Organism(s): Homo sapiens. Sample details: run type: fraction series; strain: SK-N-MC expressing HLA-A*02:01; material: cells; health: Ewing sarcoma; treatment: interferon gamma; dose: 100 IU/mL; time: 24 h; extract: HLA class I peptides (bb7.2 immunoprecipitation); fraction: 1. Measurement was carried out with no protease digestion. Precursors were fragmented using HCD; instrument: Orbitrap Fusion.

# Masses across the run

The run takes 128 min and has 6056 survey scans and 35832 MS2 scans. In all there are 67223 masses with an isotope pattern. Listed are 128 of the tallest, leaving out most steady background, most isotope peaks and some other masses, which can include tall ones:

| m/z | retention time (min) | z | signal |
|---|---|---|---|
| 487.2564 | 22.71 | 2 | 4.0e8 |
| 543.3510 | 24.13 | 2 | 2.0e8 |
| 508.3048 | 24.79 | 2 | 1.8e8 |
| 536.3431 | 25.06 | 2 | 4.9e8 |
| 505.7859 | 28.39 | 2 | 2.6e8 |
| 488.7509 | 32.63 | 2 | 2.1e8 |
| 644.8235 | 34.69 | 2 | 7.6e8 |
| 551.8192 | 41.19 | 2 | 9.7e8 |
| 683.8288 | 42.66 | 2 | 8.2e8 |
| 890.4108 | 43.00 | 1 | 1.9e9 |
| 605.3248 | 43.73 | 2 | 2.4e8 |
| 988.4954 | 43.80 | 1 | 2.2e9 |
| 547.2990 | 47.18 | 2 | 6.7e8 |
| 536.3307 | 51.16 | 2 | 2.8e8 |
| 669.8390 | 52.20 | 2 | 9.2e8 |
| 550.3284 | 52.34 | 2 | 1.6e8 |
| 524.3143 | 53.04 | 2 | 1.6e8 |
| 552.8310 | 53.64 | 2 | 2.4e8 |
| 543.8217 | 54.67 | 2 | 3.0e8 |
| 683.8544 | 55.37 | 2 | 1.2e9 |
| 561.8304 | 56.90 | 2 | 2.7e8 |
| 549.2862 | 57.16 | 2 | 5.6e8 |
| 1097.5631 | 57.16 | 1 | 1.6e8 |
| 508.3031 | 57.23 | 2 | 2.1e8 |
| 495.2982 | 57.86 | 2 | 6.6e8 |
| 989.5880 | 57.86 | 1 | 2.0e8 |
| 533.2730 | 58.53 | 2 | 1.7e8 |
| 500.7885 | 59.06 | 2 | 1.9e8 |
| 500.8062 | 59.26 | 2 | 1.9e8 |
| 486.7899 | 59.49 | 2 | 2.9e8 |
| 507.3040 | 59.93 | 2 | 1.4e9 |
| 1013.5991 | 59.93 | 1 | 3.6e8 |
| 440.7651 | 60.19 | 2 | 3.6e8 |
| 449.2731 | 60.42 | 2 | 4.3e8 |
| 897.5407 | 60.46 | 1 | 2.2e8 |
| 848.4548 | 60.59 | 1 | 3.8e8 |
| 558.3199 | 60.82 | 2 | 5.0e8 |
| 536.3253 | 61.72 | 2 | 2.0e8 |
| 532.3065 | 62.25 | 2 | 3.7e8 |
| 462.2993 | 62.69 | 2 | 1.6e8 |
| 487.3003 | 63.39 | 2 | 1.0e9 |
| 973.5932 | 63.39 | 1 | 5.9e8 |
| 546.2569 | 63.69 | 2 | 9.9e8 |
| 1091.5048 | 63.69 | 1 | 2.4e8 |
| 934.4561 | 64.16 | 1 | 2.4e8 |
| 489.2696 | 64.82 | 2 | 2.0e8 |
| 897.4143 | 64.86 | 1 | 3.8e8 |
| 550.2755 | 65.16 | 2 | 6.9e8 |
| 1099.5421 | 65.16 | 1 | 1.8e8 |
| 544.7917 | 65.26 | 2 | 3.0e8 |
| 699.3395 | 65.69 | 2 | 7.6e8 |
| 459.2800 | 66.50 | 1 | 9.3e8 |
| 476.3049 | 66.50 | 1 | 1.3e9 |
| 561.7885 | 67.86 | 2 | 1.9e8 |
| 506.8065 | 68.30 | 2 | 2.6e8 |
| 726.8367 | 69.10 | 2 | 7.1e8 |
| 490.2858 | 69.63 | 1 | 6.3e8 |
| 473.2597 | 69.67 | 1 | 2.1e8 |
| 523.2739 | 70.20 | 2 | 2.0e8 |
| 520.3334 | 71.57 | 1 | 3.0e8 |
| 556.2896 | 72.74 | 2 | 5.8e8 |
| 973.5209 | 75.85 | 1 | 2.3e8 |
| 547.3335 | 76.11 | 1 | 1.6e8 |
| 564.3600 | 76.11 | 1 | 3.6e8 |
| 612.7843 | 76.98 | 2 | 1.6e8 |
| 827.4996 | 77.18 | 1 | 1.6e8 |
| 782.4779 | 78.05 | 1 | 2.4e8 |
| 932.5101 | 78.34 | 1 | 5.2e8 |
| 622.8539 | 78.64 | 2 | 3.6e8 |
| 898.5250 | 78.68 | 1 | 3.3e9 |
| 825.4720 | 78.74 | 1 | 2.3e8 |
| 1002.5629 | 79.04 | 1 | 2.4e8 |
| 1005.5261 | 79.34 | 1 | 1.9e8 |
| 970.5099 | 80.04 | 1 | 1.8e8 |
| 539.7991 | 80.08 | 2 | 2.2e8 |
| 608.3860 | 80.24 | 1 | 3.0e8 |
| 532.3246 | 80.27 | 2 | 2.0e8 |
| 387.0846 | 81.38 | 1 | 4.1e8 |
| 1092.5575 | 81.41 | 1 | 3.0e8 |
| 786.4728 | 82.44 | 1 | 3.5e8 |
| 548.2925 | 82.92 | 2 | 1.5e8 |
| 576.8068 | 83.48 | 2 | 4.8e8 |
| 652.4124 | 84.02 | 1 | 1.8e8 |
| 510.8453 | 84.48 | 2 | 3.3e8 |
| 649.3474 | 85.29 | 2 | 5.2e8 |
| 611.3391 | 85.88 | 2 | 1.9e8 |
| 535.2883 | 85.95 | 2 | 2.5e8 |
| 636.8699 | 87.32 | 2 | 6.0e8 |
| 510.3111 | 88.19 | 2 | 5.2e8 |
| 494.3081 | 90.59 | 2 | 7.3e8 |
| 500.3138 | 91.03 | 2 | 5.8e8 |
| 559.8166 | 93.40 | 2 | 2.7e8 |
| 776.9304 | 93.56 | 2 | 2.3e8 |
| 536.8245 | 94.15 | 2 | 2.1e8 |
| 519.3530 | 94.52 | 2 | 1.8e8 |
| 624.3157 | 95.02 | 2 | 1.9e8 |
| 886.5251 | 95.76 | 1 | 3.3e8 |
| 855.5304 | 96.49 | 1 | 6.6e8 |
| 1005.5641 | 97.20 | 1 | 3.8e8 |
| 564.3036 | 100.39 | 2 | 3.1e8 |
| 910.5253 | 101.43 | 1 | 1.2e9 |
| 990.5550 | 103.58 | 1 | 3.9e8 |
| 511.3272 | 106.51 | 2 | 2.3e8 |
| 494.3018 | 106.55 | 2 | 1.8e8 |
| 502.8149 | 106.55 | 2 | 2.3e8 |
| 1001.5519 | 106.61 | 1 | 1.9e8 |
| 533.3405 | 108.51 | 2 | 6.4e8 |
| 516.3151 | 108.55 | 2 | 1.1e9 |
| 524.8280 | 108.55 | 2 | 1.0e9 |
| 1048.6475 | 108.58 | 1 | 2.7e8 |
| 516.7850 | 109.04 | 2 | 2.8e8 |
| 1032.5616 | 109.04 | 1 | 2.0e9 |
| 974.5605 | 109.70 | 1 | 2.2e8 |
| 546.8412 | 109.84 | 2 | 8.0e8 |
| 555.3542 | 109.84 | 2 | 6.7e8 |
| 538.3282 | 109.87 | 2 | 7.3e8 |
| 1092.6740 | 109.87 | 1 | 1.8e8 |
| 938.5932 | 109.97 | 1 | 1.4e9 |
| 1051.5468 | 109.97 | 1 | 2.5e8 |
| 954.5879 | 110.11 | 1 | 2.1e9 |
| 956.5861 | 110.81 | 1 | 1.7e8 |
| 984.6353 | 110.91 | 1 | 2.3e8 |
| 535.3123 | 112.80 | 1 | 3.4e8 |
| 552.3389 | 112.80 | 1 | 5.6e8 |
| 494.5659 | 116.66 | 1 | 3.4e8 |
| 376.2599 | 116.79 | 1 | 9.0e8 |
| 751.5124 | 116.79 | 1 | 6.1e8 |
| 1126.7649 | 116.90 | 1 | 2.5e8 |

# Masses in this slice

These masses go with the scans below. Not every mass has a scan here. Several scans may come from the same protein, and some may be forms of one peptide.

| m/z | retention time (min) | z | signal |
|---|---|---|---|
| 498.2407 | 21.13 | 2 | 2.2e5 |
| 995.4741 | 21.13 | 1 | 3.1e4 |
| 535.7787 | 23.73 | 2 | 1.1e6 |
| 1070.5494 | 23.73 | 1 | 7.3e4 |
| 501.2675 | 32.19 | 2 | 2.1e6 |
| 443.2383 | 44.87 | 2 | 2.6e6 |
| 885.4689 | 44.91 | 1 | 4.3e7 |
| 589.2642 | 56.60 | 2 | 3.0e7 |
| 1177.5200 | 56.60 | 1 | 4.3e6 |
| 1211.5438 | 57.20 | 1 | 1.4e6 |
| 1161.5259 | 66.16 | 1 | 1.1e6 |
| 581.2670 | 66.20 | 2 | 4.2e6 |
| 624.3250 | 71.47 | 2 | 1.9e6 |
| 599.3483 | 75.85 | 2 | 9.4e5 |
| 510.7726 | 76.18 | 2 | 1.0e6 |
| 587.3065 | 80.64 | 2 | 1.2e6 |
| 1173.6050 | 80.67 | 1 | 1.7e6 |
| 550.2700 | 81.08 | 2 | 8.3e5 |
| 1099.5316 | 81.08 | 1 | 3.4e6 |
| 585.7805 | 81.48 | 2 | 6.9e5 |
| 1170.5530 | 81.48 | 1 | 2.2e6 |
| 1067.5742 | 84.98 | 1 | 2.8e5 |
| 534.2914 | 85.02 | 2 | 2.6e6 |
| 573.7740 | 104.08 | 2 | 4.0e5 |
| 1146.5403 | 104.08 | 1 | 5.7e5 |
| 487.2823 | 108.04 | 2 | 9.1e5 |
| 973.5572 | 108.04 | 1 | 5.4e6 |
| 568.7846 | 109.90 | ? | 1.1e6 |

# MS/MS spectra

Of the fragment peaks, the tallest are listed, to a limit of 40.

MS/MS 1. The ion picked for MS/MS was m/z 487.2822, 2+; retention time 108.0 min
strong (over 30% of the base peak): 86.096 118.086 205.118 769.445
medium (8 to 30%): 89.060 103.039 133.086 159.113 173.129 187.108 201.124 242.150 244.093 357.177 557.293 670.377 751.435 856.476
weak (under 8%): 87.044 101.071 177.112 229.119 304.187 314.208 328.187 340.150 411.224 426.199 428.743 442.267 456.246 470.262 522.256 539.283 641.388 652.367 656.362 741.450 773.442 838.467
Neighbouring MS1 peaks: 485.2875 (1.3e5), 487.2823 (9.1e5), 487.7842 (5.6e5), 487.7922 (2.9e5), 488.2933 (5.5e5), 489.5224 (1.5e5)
Peptide: SLLQDLVSV
Reliability: near certain
Marked peaks:
- y2, 205.118
- y1, 118.086
- immonium L/I, 86.096
- b7, 769.445
- a2, 173.129
- b2, 201.124
- internal LQD, 357.177
- b6, 670.377
- internal QD, 244.093
- y2-H2O, 187.108
- b7-H2O, 751.435
- b8, 856.476
- internal LQ, 242.150
- b5, 557.293
- b8-H2O, 838.467
- b3, 314.208
- b5-H2O, 539.283
- b6-H2O, 652.367
- b4, 442.267
- internal DL, 229.119
- y3, 304.187
- internal DLV, 328.187
- a7, 741.450
- internal LLQD, 470.262
- internal QDLV, 456.246
- immonium Q, 101.071
- y7, 773.442

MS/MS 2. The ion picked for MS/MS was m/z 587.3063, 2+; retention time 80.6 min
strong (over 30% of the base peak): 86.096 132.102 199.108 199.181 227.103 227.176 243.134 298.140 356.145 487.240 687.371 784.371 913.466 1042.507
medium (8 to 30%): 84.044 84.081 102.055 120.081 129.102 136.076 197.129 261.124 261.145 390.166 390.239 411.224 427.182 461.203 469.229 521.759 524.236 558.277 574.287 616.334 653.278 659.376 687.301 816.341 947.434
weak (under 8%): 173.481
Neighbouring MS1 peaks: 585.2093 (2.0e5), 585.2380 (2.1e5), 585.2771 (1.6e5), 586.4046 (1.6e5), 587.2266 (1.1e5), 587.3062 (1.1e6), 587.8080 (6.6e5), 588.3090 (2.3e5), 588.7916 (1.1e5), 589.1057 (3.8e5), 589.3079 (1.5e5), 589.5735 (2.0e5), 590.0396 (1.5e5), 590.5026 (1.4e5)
Peptide: IIYPEAPEEL
Reliability: near certain
Marked peaks:
- b6, 687.371
- b9, 1042.507
- y4, 487.240
- y1, 132.102
- immonium L/I, 86.096
- internal PE, 227.103
- internal PEA, 298.140
- y2-H2O, 243.134
- b2, 227.176
- b8, 913.466
- a2, 199.181
- y7, 784.371
- internal PEE, 356.145
- internal PE-CO, 199.108
- b3, 390.239
- immonium E, 102.055
- immonium Y, 136.076
- y8, 947.434
- internal PEAPE, 524.236
- internal PEAPEE, 653.278
- internal YPEA, 461.203
- y2, 261.145
- immonium E-H2O, 84.044
- b5, 616.334
- y5, 558.277
- y4-H2O, 469.229
- internal YPE, 390.166
- internal YP, 261.124
- a6, 659.376
- internal EAPE, 427.182

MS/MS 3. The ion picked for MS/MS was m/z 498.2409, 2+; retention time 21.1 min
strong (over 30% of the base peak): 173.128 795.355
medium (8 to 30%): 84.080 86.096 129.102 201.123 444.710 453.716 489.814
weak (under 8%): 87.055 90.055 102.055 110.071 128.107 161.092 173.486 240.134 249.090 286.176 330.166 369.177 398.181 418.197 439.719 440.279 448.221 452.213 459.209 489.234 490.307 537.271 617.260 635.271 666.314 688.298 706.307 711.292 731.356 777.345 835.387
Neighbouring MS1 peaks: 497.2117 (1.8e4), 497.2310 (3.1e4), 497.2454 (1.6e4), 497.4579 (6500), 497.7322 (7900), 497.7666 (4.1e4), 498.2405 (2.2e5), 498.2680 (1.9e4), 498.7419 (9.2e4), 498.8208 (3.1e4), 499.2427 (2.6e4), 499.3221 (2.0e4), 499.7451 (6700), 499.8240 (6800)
Peptide: SIEEKM[+15.9949]TAA
Reliability: near certain
Marked peaks:
- a2, 173.128
- y7, 795.355
- b2, 201.123
- immonium L/I, 86.096
- b8++, 453.716
- b8-H2O++, 444.710
- immonium K-NH3, 84.080
- b7, 835.387
- y6, 666.314
- y7-H2O, 777.345
- p-H2O++, 489.234
- y5, 537.271
- y2, 161.092
- y7++, 398.181
- b3, 330.166
- y7-CH4SO, 731.356
- b4, 459.209
- internal M[+15.9949]T, 249.090
- b7++, 418.197
- y1, 90.055
- internal KM[+15.9949]TA, 448.221
- immonium E, 102.055

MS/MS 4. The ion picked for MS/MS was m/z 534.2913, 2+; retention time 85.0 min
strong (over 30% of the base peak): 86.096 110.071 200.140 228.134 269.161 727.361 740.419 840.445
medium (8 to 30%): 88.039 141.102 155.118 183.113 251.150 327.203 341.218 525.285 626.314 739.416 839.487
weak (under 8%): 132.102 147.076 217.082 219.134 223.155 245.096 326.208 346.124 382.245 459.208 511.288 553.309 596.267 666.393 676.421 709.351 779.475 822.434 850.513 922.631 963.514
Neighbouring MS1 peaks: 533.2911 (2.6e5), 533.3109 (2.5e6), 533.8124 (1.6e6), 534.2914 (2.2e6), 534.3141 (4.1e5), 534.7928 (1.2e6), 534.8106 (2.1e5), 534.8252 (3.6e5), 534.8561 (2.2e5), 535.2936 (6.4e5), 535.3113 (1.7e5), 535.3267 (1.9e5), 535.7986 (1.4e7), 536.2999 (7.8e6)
Peptide: NLLTDEIHL
Reliability: near certain
Marked peaks:
- a2, 200.140
- y7, 840.445
- immonium L/I, 86.096
- b2, 228.134
- y6, 727.361
- y2, 269.161
- immonium H, 110.071
- b3, 341.218
- y2-H2O, 251.150
- p-H2O++, 525.285
- immonium D, 88.039
- y5, 626.314
- y6-H2O, 709.351
- y3, 382.245
- y7-H2O, 822.434
- internal TD, 217.082
- internal TDE, 346.124
- internal LTDE, 459.208
- y4, 511.288
- y1, 132.102

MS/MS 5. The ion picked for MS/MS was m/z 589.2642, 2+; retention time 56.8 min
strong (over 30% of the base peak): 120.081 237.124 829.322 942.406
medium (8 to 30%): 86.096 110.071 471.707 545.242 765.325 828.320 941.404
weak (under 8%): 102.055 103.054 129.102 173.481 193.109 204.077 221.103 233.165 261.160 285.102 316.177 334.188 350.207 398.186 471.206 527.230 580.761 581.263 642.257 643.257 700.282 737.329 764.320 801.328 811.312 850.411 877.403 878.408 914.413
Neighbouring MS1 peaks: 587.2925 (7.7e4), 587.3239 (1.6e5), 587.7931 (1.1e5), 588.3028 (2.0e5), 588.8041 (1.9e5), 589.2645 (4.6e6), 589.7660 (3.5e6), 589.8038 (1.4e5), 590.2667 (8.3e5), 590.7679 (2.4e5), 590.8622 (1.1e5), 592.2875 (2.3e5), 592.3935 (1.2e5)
Peptide: HM[+15.9949]IEDGEIFA
Reliability: near certain
Marked peaks:
- immonium F, 120.081
- y2, 237.124
- b8, 941.404
- immonium L/I, 86.096
- b7, 828.320
- immonium H, 110.071
- b2-CH4SO, 221.103
- b2, 285.102
- b7-CH4SO, 764.320
- b4, 527.230
- b8-CH4SO, 877.403
- immonium E, 102.055
- b3, 398.186
- b8++, 471.206
- b3-CH4SO, 334.188
- internal IF-CO, 233.165
- b5, 642.257
- internal IF, 261.160
- y3, 350.207

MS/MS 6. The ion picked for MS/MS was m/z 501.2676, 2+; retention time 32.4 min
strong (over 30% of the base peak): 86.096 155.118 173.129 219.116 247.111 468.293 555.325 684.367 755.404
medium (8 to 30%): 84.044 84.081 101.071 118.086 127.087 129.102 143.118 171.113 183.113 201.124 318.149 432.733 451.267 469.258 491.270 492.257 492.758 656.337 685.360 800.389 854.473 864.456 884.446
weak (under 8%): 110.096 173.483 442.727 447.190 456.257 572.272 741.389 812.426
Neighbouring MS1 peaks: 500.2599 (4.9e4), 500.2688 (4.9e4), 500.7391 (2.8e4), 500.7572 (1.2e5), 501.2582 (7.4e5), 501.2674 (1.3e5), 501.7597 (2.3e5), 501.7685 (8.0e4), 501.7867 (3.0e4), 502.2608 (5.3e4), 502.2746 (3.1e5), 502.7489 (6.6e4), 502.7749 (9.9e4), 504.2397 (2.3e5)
Peptide: GLAGPDGTKSV
Reliability: toss-up
Alternatives: AGAQEKVAEV (long shot)
Marked peaks (top candidate):
- immonium L/I, 86.096
- y7-H2O, 685.360
- p-NH3++, 492.758
- a2, 143.118
- immonium K-NH3, 84.081
- b10, 884.446
- p-H2O++, 492.257
- b2, 171.113
- y1, 118.086
- b10++, 442.727

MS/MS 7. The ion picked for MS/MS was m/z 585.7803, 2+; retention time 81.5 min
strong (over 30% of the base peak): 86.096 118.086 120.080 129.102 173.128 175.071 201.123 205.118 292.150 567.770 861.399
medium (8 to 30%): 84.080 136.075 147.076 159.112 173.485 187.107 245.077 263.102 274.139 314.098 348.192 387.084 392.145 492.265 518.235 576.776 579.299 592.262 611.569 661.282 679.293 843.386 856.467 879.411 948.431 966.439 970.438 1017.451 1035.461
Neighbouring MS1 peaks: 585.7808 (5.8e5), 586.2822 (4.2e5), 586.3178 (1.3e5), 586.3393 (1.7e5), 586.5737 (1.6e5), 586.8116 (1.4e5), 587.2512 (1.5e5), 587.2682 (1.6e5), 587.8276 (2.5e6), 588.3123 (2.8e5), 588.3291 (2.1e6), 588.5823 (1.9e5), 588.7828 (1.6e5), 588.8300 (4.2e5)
Peptide: SLFDESTVSSV
Reliability: near certain
Marked peaks:
- a2, 173.128
- y2, 205.118
- y3, 292.150
- immonium F, 120.080
- y1, 118.086
- b2, 201.123
- immonium L/I, 86.096
- internal SS, 175.071
- b8-H2O, 861.399
- b8, 879.411
- b5, 592.262
- internal FD, 263.102
- y6, 579.299
- b9-H2O, 948.431
- b9, 966.439
- b6, 679.293
- y2-H2O, 187.107
- internal FDE, 392.145
- internal DE, 245.077
- internal SS-CO, 147.076
- y9, 970.438
- y5, 492.265
- b10-H2O, 1035.461
- b6-H2O, 661.282
- b3, 348.192
- p-H2O++, 576.776
- y3-H2O, 274.139

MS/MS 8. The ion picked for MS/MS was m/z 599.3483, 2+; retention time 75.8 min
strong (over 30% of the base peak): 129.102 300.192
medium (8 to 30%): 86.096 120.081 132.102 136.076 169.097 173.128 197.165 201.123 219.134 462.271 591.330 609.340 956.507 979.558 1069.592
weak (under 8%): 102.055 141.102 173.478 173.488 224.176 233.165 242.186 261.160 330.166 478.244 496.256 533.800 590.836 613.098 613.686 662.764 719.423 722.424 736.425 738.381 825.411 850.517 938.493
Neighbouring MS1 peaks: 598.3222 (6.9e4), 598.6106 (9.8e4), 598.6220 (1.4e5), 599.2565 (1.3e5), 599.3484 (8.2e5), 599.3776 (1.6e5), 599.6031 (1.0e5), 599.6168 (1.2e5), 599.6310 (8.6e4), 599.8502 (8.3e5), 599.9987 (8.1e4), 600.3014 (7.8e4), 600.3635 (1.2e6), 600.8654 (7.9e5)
Peptide: KLGYKFLESL
Reliability: near certain
Marked peaks:
- immonium L/I, 86.096
- y2, 219.134
- y8, 956.507
- immonium F, 120.081
- y9, 1069.592
- y1, 132.102
- b8, 979.558
- immonium Y, 136.076
- y2-H2O, 201.123
- b4, 462.271
- internal FL-CO, 233.165
- b7, 850.517
- b9++, 533.800
- internal GYKF, 496.256
- y8-H2O, 938.493
- internal FL, 261.160
- b6-H2O, 719.423
- y6, 736.425
- b2, 242.186
- immonium E, 102.055
- b2-H2O, 224.176
- p-NH3++, 590.836
- y3-H2O, 330.166

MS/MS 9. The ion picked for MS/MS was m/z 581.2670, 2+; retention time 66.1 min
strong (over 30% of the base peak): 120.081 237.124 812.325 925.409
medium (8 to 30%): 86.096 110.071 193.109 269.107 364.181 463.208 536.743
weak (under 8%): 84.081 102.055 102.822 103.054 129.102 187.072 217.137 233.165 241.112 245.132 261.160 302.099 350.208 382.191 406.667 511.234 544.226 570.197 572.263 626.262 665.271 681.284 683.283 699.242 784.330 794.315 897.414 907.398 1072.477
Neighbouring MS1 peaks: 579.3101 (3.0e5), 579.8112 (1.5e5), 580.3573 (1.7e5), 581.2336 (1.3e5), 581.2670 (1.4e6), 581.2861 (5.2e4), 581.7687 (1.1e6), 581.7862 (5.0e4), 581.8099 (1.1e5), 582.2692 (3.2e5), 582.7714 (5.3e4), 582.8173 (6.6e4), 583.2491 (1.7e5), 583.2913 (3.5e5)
Relative to scan 5, the neutral mass is about 15.99 Da lighter. The peaks in common include that scan's y2 and y3. Shifted by that mass: that scan's b2 to 269.107, b3 to 382.191, b4 to 511.234, b5 to 626.262, b7 to 812.325.
Peptide: HMIEDGEIFA
Reliability: near certain
Marked peaks:
- b8, 925.409
- immonium F, 120.081
- b7, 812.325
- y2, 237.124
- b9++, 536.743
- immonium L/I, 86.096
- b2, 269.107
- b8++, 463.208
- b3-H2O, 364.181
- immonium H, 110.071
- a8, 897.414
- b6, 683.283
- b3, 382.191
- a7, 784.330
- b4, 511.234
- b5, 626.262
- b7-H2O, 794.315
- a2, 241.112
- b8-H2O, 907.398
- y3, 350.208
- internal IF-CO, 233.165
- p-H2O++, 572.263
- internal MI-CO, 217.137
- immonium E, 102.055
- internal IF, 261.160
- b6-H2O, 665.271
- internal EDG, 302.099
- internal GE, 187.072
- internal MI, 245.132
- b9, 1072.477
- b7++, 406.667

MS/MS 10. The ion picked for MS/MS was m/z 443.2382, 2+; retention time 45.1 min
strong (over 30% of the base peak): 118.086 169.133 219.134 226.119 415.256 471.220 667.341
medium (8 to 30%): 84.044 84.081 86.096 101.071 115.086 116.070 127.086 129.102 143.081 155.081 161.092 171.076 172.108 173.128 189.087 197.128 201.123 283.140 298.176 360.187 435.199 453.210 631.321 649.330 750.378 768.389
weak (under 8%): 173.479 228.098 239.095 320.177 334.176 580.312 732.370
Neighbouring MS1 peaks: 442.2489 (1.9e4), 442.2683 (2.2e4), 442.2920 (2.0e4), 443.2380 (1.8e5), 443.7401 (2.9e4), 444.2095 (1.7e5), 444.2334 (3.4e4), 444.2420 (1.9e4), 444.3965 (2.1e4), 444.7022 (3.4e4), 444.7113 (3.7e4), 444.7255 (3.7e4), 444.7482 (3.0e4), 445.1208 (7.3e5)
Peptide: STGPQPVTV
Reliability: very likely
Marked peaks:
- y2, 219.134
- y4, 415.256
- b5, 471.220
- y1, 118.086
- internal PV-CO, 169.133
- b7, 667.341
- internal PQ, 226.119
- b5-H2O, 453.210
- internal PV, 197.128
- immonium Q, 101.071
- b8, 768.389
- internal GPQ, 283.140
- internal PVT, 298.176
- b8-H2O, 750.378
- a2, 161.092
- immonium Q-NH3, 84.044
- y2-H2O, 201.123
- b2, 189.087
- internal GP-CO, 127.086
- internal GP, 155.081
- b2-H2O, 171.076
- b7-H2O, 649.330
- b3-H2O, 228.098

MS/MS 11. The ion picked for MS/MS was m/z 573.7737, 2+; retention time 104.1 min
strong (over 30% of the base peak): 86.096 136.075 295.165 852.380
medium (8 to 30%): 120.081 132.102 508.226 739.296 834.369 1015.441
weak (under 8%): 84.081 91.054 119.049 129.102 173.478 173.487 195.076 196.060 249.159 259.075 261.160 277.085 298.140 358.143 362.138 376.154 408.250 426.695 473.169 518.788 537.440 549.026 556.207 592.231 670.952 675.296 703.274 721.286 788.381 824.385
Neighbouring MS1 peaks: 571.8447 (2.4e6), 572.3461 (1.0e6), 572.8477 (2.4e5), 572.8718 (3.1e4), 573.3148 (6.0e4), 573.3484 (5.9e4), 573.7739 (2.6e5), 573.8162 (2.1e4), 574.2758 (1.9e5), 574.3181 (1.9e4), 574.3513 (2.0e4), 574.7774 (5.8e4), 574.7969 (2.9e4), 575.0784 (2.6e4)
Peptide: EM[+15.9949]VDTFLYL
Reliability: near certain
Marked peaks:
- immonium Y, 136.075
- b7, 852.380
- immonium L/I, 86.096
- y2, 295.165
- y1, 132.102
- immonium F, 120.081
- b7-H2O, 834.369
- b8, 1015.441
- b6, 739.296
- b2-H2O, 259.075
- b6-H2O, 721.286
- b2, 277.085
- a7, 824.385
- b7-CH4SO, 788.381
- b5, 592.231
- b3-H2O, 358.143
- b6-CH4SO, 675.296
- internal FL, 261.160
- b4-H2O, 473.169
- internal M[+15.9949]VD, 362.138
- y3, 408.250
- b3, 376.154

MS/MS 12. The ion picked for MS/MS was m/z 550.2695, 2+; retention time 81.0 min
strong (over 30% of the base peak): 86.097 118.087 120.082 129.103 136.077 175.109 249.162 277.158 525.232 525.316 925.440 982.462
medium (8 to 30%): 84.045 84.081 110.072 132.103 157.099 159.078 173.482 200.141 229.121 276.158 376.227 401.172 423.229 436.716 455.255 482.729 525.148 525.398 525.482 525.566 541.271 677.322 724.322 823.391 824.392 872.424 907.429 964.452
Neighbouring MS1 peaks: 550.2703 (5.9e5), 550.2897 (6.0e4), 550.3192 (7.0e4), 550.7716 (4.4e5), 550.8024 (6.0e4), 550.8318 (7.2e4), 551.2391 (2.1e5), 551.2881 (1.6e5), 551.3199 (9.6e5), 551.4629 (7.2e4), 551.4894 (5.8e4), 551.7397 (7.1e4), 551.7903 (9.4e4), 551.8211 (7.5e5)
Peptide: YIVEGDFTGV
Reliability: near certain
Marked peaks:
- y2, 175.109
- a2, 249.162
- immonium L/I, 86.097
- y1, 118.087
- immonium Y, 136.077
- immonium F, 120.082
- b8, 925.440
- b2, 277.158
- b9, 982.462
- b6, 677.322
- p-H2O++, 541.271
- y3, 276.158
- b7, 824.392
- b8-H2O, 907.429
- y7, 724.322
- y4, 423.229
- b3, 376.227
- internal VE, 229.121
- internal TG, 159.078
- internal VEGD, 401.172
- b9-H2O, 964.452
- immonium E-H2O, 84.045
- y8, 823.391
- y2-H2O, 157.099

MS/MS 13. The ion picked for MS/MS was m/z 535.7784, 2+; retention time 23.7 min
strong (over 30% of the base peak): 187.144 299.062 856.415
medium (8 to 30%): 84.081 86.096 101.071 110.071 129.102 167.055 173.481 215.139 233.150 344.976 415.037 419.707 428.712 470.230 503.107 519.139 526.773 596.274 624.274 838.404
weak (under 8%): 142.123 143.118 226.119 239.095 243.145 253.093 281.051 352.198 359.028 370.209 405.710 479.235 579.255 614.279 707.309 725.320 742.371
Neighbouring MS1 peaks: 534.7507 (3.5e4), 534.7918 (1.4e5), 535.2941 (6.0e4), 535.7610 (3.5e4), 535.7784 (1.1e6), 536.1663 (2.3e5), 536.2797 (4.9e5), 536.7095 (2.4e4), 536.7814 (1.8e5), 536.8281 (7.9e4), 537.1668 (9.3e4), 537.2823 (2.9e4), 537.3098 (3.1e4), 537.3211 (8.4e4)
Peptide: TINKEDHTL
Reliability: near certain
Marked peaks:
- a2, 187.144
- y7, 856.415
- p-H2O++, 526.773
- immonium H, 110.071
- b7, 838.404
- immonium L/I, 86.096
- b2, 215.139
- y2, 233.150
- b8++, 470.230
- b7++, 419.707
- immonium K-NH3, 84.081
- y7++, 428.712
- y3-H2O, 352.198
- internal DH, 253.093
- y6, 742.371
- y5, 614.279
- y3, 370.209
- internal NK, 243.145

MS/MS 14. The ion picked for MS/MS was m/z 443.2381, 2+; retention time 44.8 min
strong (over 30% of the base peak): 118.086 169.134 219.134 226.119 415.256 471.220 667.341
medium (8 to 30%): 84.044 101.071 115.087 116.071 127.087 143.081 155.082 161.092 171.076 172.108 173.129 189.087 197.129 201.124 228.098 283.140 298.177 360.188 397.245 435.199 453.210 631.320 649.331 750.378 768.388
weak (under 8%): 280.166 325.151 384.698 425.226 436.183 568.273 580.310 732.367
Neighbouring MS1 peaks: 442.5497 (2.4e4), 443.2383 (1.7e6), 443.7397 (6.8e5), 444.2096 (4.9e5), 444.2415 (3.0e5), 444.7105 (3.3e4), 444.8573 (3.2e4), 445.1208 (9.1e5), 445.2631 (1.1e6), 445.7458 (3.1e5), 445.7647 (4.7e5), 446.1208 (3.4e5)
Same precursor as scan 10 and at about the same time. Recurring here: scan 10's b2, b5, b7, b8, y1, y2 and y4.
Peptide: STGPQPVTV
Reliability: near certain
Marked peaks:
- y2, 219.134
- y4, 415.256
- y1, 118.086
- b5, 471.220
- internal PV-CO, 169.134
- internal PQ, 226.119
- b7, 667.341
- immonium Q, 101.071
- internal PV, 197.129
- internal GPQ, 283.140
- b5-H2O, 453.210
- y2-H2O, 201.124
- b8, 768.388
- internal PVT, 298.177
- internal GP, 155.082
- b2, 189.087
- immonium Q-NH3, 84.044
- a2, 161.092
- internal GP-CO, 127.087
- b8-H2O, 750.378
- y4-H2O, 397.245
- b3-H2O, 228.098
- b2-H2O, 171.076
- b7-H2O, 649.331
- b6, 568.273
- internal PVT-H2O, 280.166
- b4-H2O, 325.151

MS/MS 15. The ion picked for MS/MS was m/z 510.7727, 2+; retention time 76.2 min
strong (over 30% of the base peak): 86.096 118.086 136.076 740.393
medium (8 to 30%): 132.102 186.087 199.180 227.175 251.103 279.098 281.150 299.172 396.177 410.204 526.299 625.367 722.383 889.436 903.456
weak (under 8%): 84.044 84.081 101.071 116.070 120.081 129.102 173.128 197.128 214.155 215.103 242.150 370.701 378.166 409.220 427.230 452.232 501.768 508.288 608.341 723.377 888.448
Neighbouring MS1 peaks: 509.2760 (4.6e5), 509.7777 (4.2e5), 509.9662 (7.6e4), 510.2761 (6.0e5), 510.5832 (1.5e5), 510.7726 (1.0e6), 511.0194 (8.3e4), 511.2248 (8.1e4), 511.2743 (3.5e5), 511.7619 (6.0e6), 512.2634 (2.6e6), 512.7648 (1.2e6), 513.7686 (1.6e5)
Peptide: QLGQVVDYV
Reliability: near certain
Marked peaks:
- immonium Y, 136.076
- immonium L/I, 86.096
- b7, 740.393
- y1, 118.086
- b8, 903.456
- y2, 281.150
- internal DY-CO, 251.103
- b6, 625.367
- b5, 526.299
- internal GQ, 186.087
- b3, 299.172
- internal DY, 279.098
- b4-NH3, 410.204
- y3, 396.177
- b4-H2O, 409.220
- b4, 427.230
- a1, 101.071
- immonium Q-NH3, 84.044
- b5-H2O, 508.288
- a2, 214.155
- p-H2O++, 501.768
- b2, 242.150
- b6-NH3, 608.341
- y3-H2O, 378.166
- internal VD, 215.103

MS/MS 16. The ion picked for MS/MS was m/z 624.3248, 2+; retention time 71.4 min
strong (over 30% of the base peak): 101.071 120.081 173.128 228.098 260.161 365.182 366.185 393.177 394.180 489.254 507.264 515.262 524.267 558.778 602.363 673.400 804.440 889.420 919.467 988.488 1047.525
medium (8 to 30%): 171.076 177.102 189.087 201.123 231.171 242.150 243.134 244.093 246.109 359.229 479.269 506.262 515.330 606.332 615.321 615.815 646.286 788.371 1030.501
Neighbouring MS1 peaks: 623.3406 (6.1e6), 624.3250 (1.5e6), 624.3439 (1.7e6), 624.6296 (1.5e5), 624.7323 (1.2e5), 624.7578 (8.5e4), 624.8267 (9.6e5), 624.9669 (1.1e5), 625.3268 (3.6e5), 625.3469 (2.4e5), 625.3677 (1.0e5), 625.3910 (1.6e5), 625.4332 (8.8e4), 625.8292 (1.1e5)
Peptide: SLQDMASRVQL
Reliability: near certain
Marked peaks:
- a2, 173.128
- y8, 919.467
- b10++, 558.778
- y6, 673.400
- b9, 988.488
- y7, 804.440
- y5, 602.363
- y9, 1047.525
- b8, 889.420
- immonium Q, 101.071
- y2, 260.161
- y9-H2O++, 515.262
- y9++, 524.267
- b2, 201.123
- y2-H2O, 242.150
- p-NH3++, 615.815
- internal QD, 244.093
- y4, 515.330
- y2-NH3, 243.134
- y9-NH3, 1030.501
- p-H2O++, 615.321
- b6, 646.286
- y3, 359.229

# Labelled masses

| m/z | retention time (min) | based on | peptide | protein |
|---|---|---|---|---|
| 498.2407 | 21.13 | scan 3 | SIEEKM[+15.9949]TAA | RNF216 |
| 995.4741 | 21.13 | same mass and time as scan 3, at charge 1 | SIEEKM[+15.9949]TAA | RNF216 |
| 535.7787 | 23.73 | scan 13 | TINKEDHTL | POLR2J3 (or a close relative) |
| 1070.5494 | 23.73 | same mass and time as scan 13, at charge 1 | TINKEDHTL | POLR2J3 (or a close relative) |
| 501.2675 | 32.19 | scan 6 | GLAGPDGTKSV (only a guess) | HERC2, if the peptide is right |
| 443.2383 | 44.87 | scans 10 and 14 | STGPQPVTV | ARID2 |
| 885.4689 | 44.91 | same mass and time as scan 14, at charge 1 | STGPQPVTV | ARID2 |
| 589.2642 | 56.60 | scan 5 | HM[+15.9949]IEDGEIFA | COPS3 |
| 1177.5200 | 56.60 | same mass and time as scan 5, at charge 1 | HM[+15.9949]IEDGEIFA | COPS3 |
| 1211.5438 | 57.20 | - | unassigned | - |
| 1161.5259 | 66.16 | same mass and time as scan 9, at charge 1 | HMIEDGEIFA | COPS3 |
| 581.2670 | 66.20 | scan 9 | HMIEDGEIFA | COPS3 |
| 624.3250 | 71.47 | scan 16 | SLQDMASRVQL | COPS3 |
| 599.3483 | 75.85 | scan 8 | KLGYKFLESL | ZNFX1 |
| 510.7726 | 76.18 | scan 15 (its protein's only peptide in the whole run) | QLGQVVDYV | USP16 (rests on one peptide) |
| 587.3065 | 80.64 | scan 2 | IIYPEAPEEL | ZEB2 |
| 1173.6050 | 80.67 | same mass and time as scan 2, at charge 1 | IIYPEAPEEL | ZEB2 |
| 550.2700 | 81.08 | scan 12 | YIVEGDFTGV | HERC2 |
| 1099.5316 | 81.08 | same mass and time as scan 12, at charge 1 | YIVEGDFTGV | HERC2 |
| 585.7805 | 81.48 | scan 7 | SLFDESTVSSV | HERC2 |
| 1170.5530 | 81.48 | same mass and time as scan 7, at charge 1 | SLFDESTVSSV | HERC2 |
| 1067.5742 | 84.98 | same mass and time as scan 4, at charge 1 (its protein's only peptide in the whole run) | NLLTDEIHL | MACF1 (rests on one peptide) |
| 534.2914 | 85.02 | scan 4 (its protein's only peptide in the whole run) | NLLTDEIHL | MACF1 (rests on one peptide) |
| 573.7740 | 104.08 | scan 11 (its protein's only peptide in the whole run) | EM[+15.9949]VDTFLYL | TTC8 (rests on one peptide) |
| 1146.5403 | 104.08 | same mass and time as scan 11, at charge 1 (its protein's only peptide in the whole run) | EM[+15.9949]VDTFLYL | TTC8 (rests on one peptide) |
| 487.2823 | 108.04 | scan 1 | SLLQDLVSV | ZNFX1 |
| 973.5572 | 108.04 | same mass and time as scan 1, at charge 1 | SLLQDLVSV | ZNFX1 |
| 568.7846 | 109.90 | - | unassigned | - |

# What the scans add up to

- Scans 1 and 8: 2 peptides of NFX1-type zinc finger-containing protein 1 (ZNFX1, Q9P2E3). These scans cover residues 143-152 and 249-257 of its 1918 residues.
- Scans 5, 9 and 16: 2 peptides of COP9 signalosome complex subunit 3 (COPS3, Q9UNS2). These scans cover residues 318-328 and 340-349 of its 423 residues.
- Scans 7 and 12: 2 peptides of E3 ubiquitin-protein ligase HERC2 (HERC2, O95714). These scans cover residues 239-249 and 1123-1132 of its 4834 residues. Scan 6 may belong here too.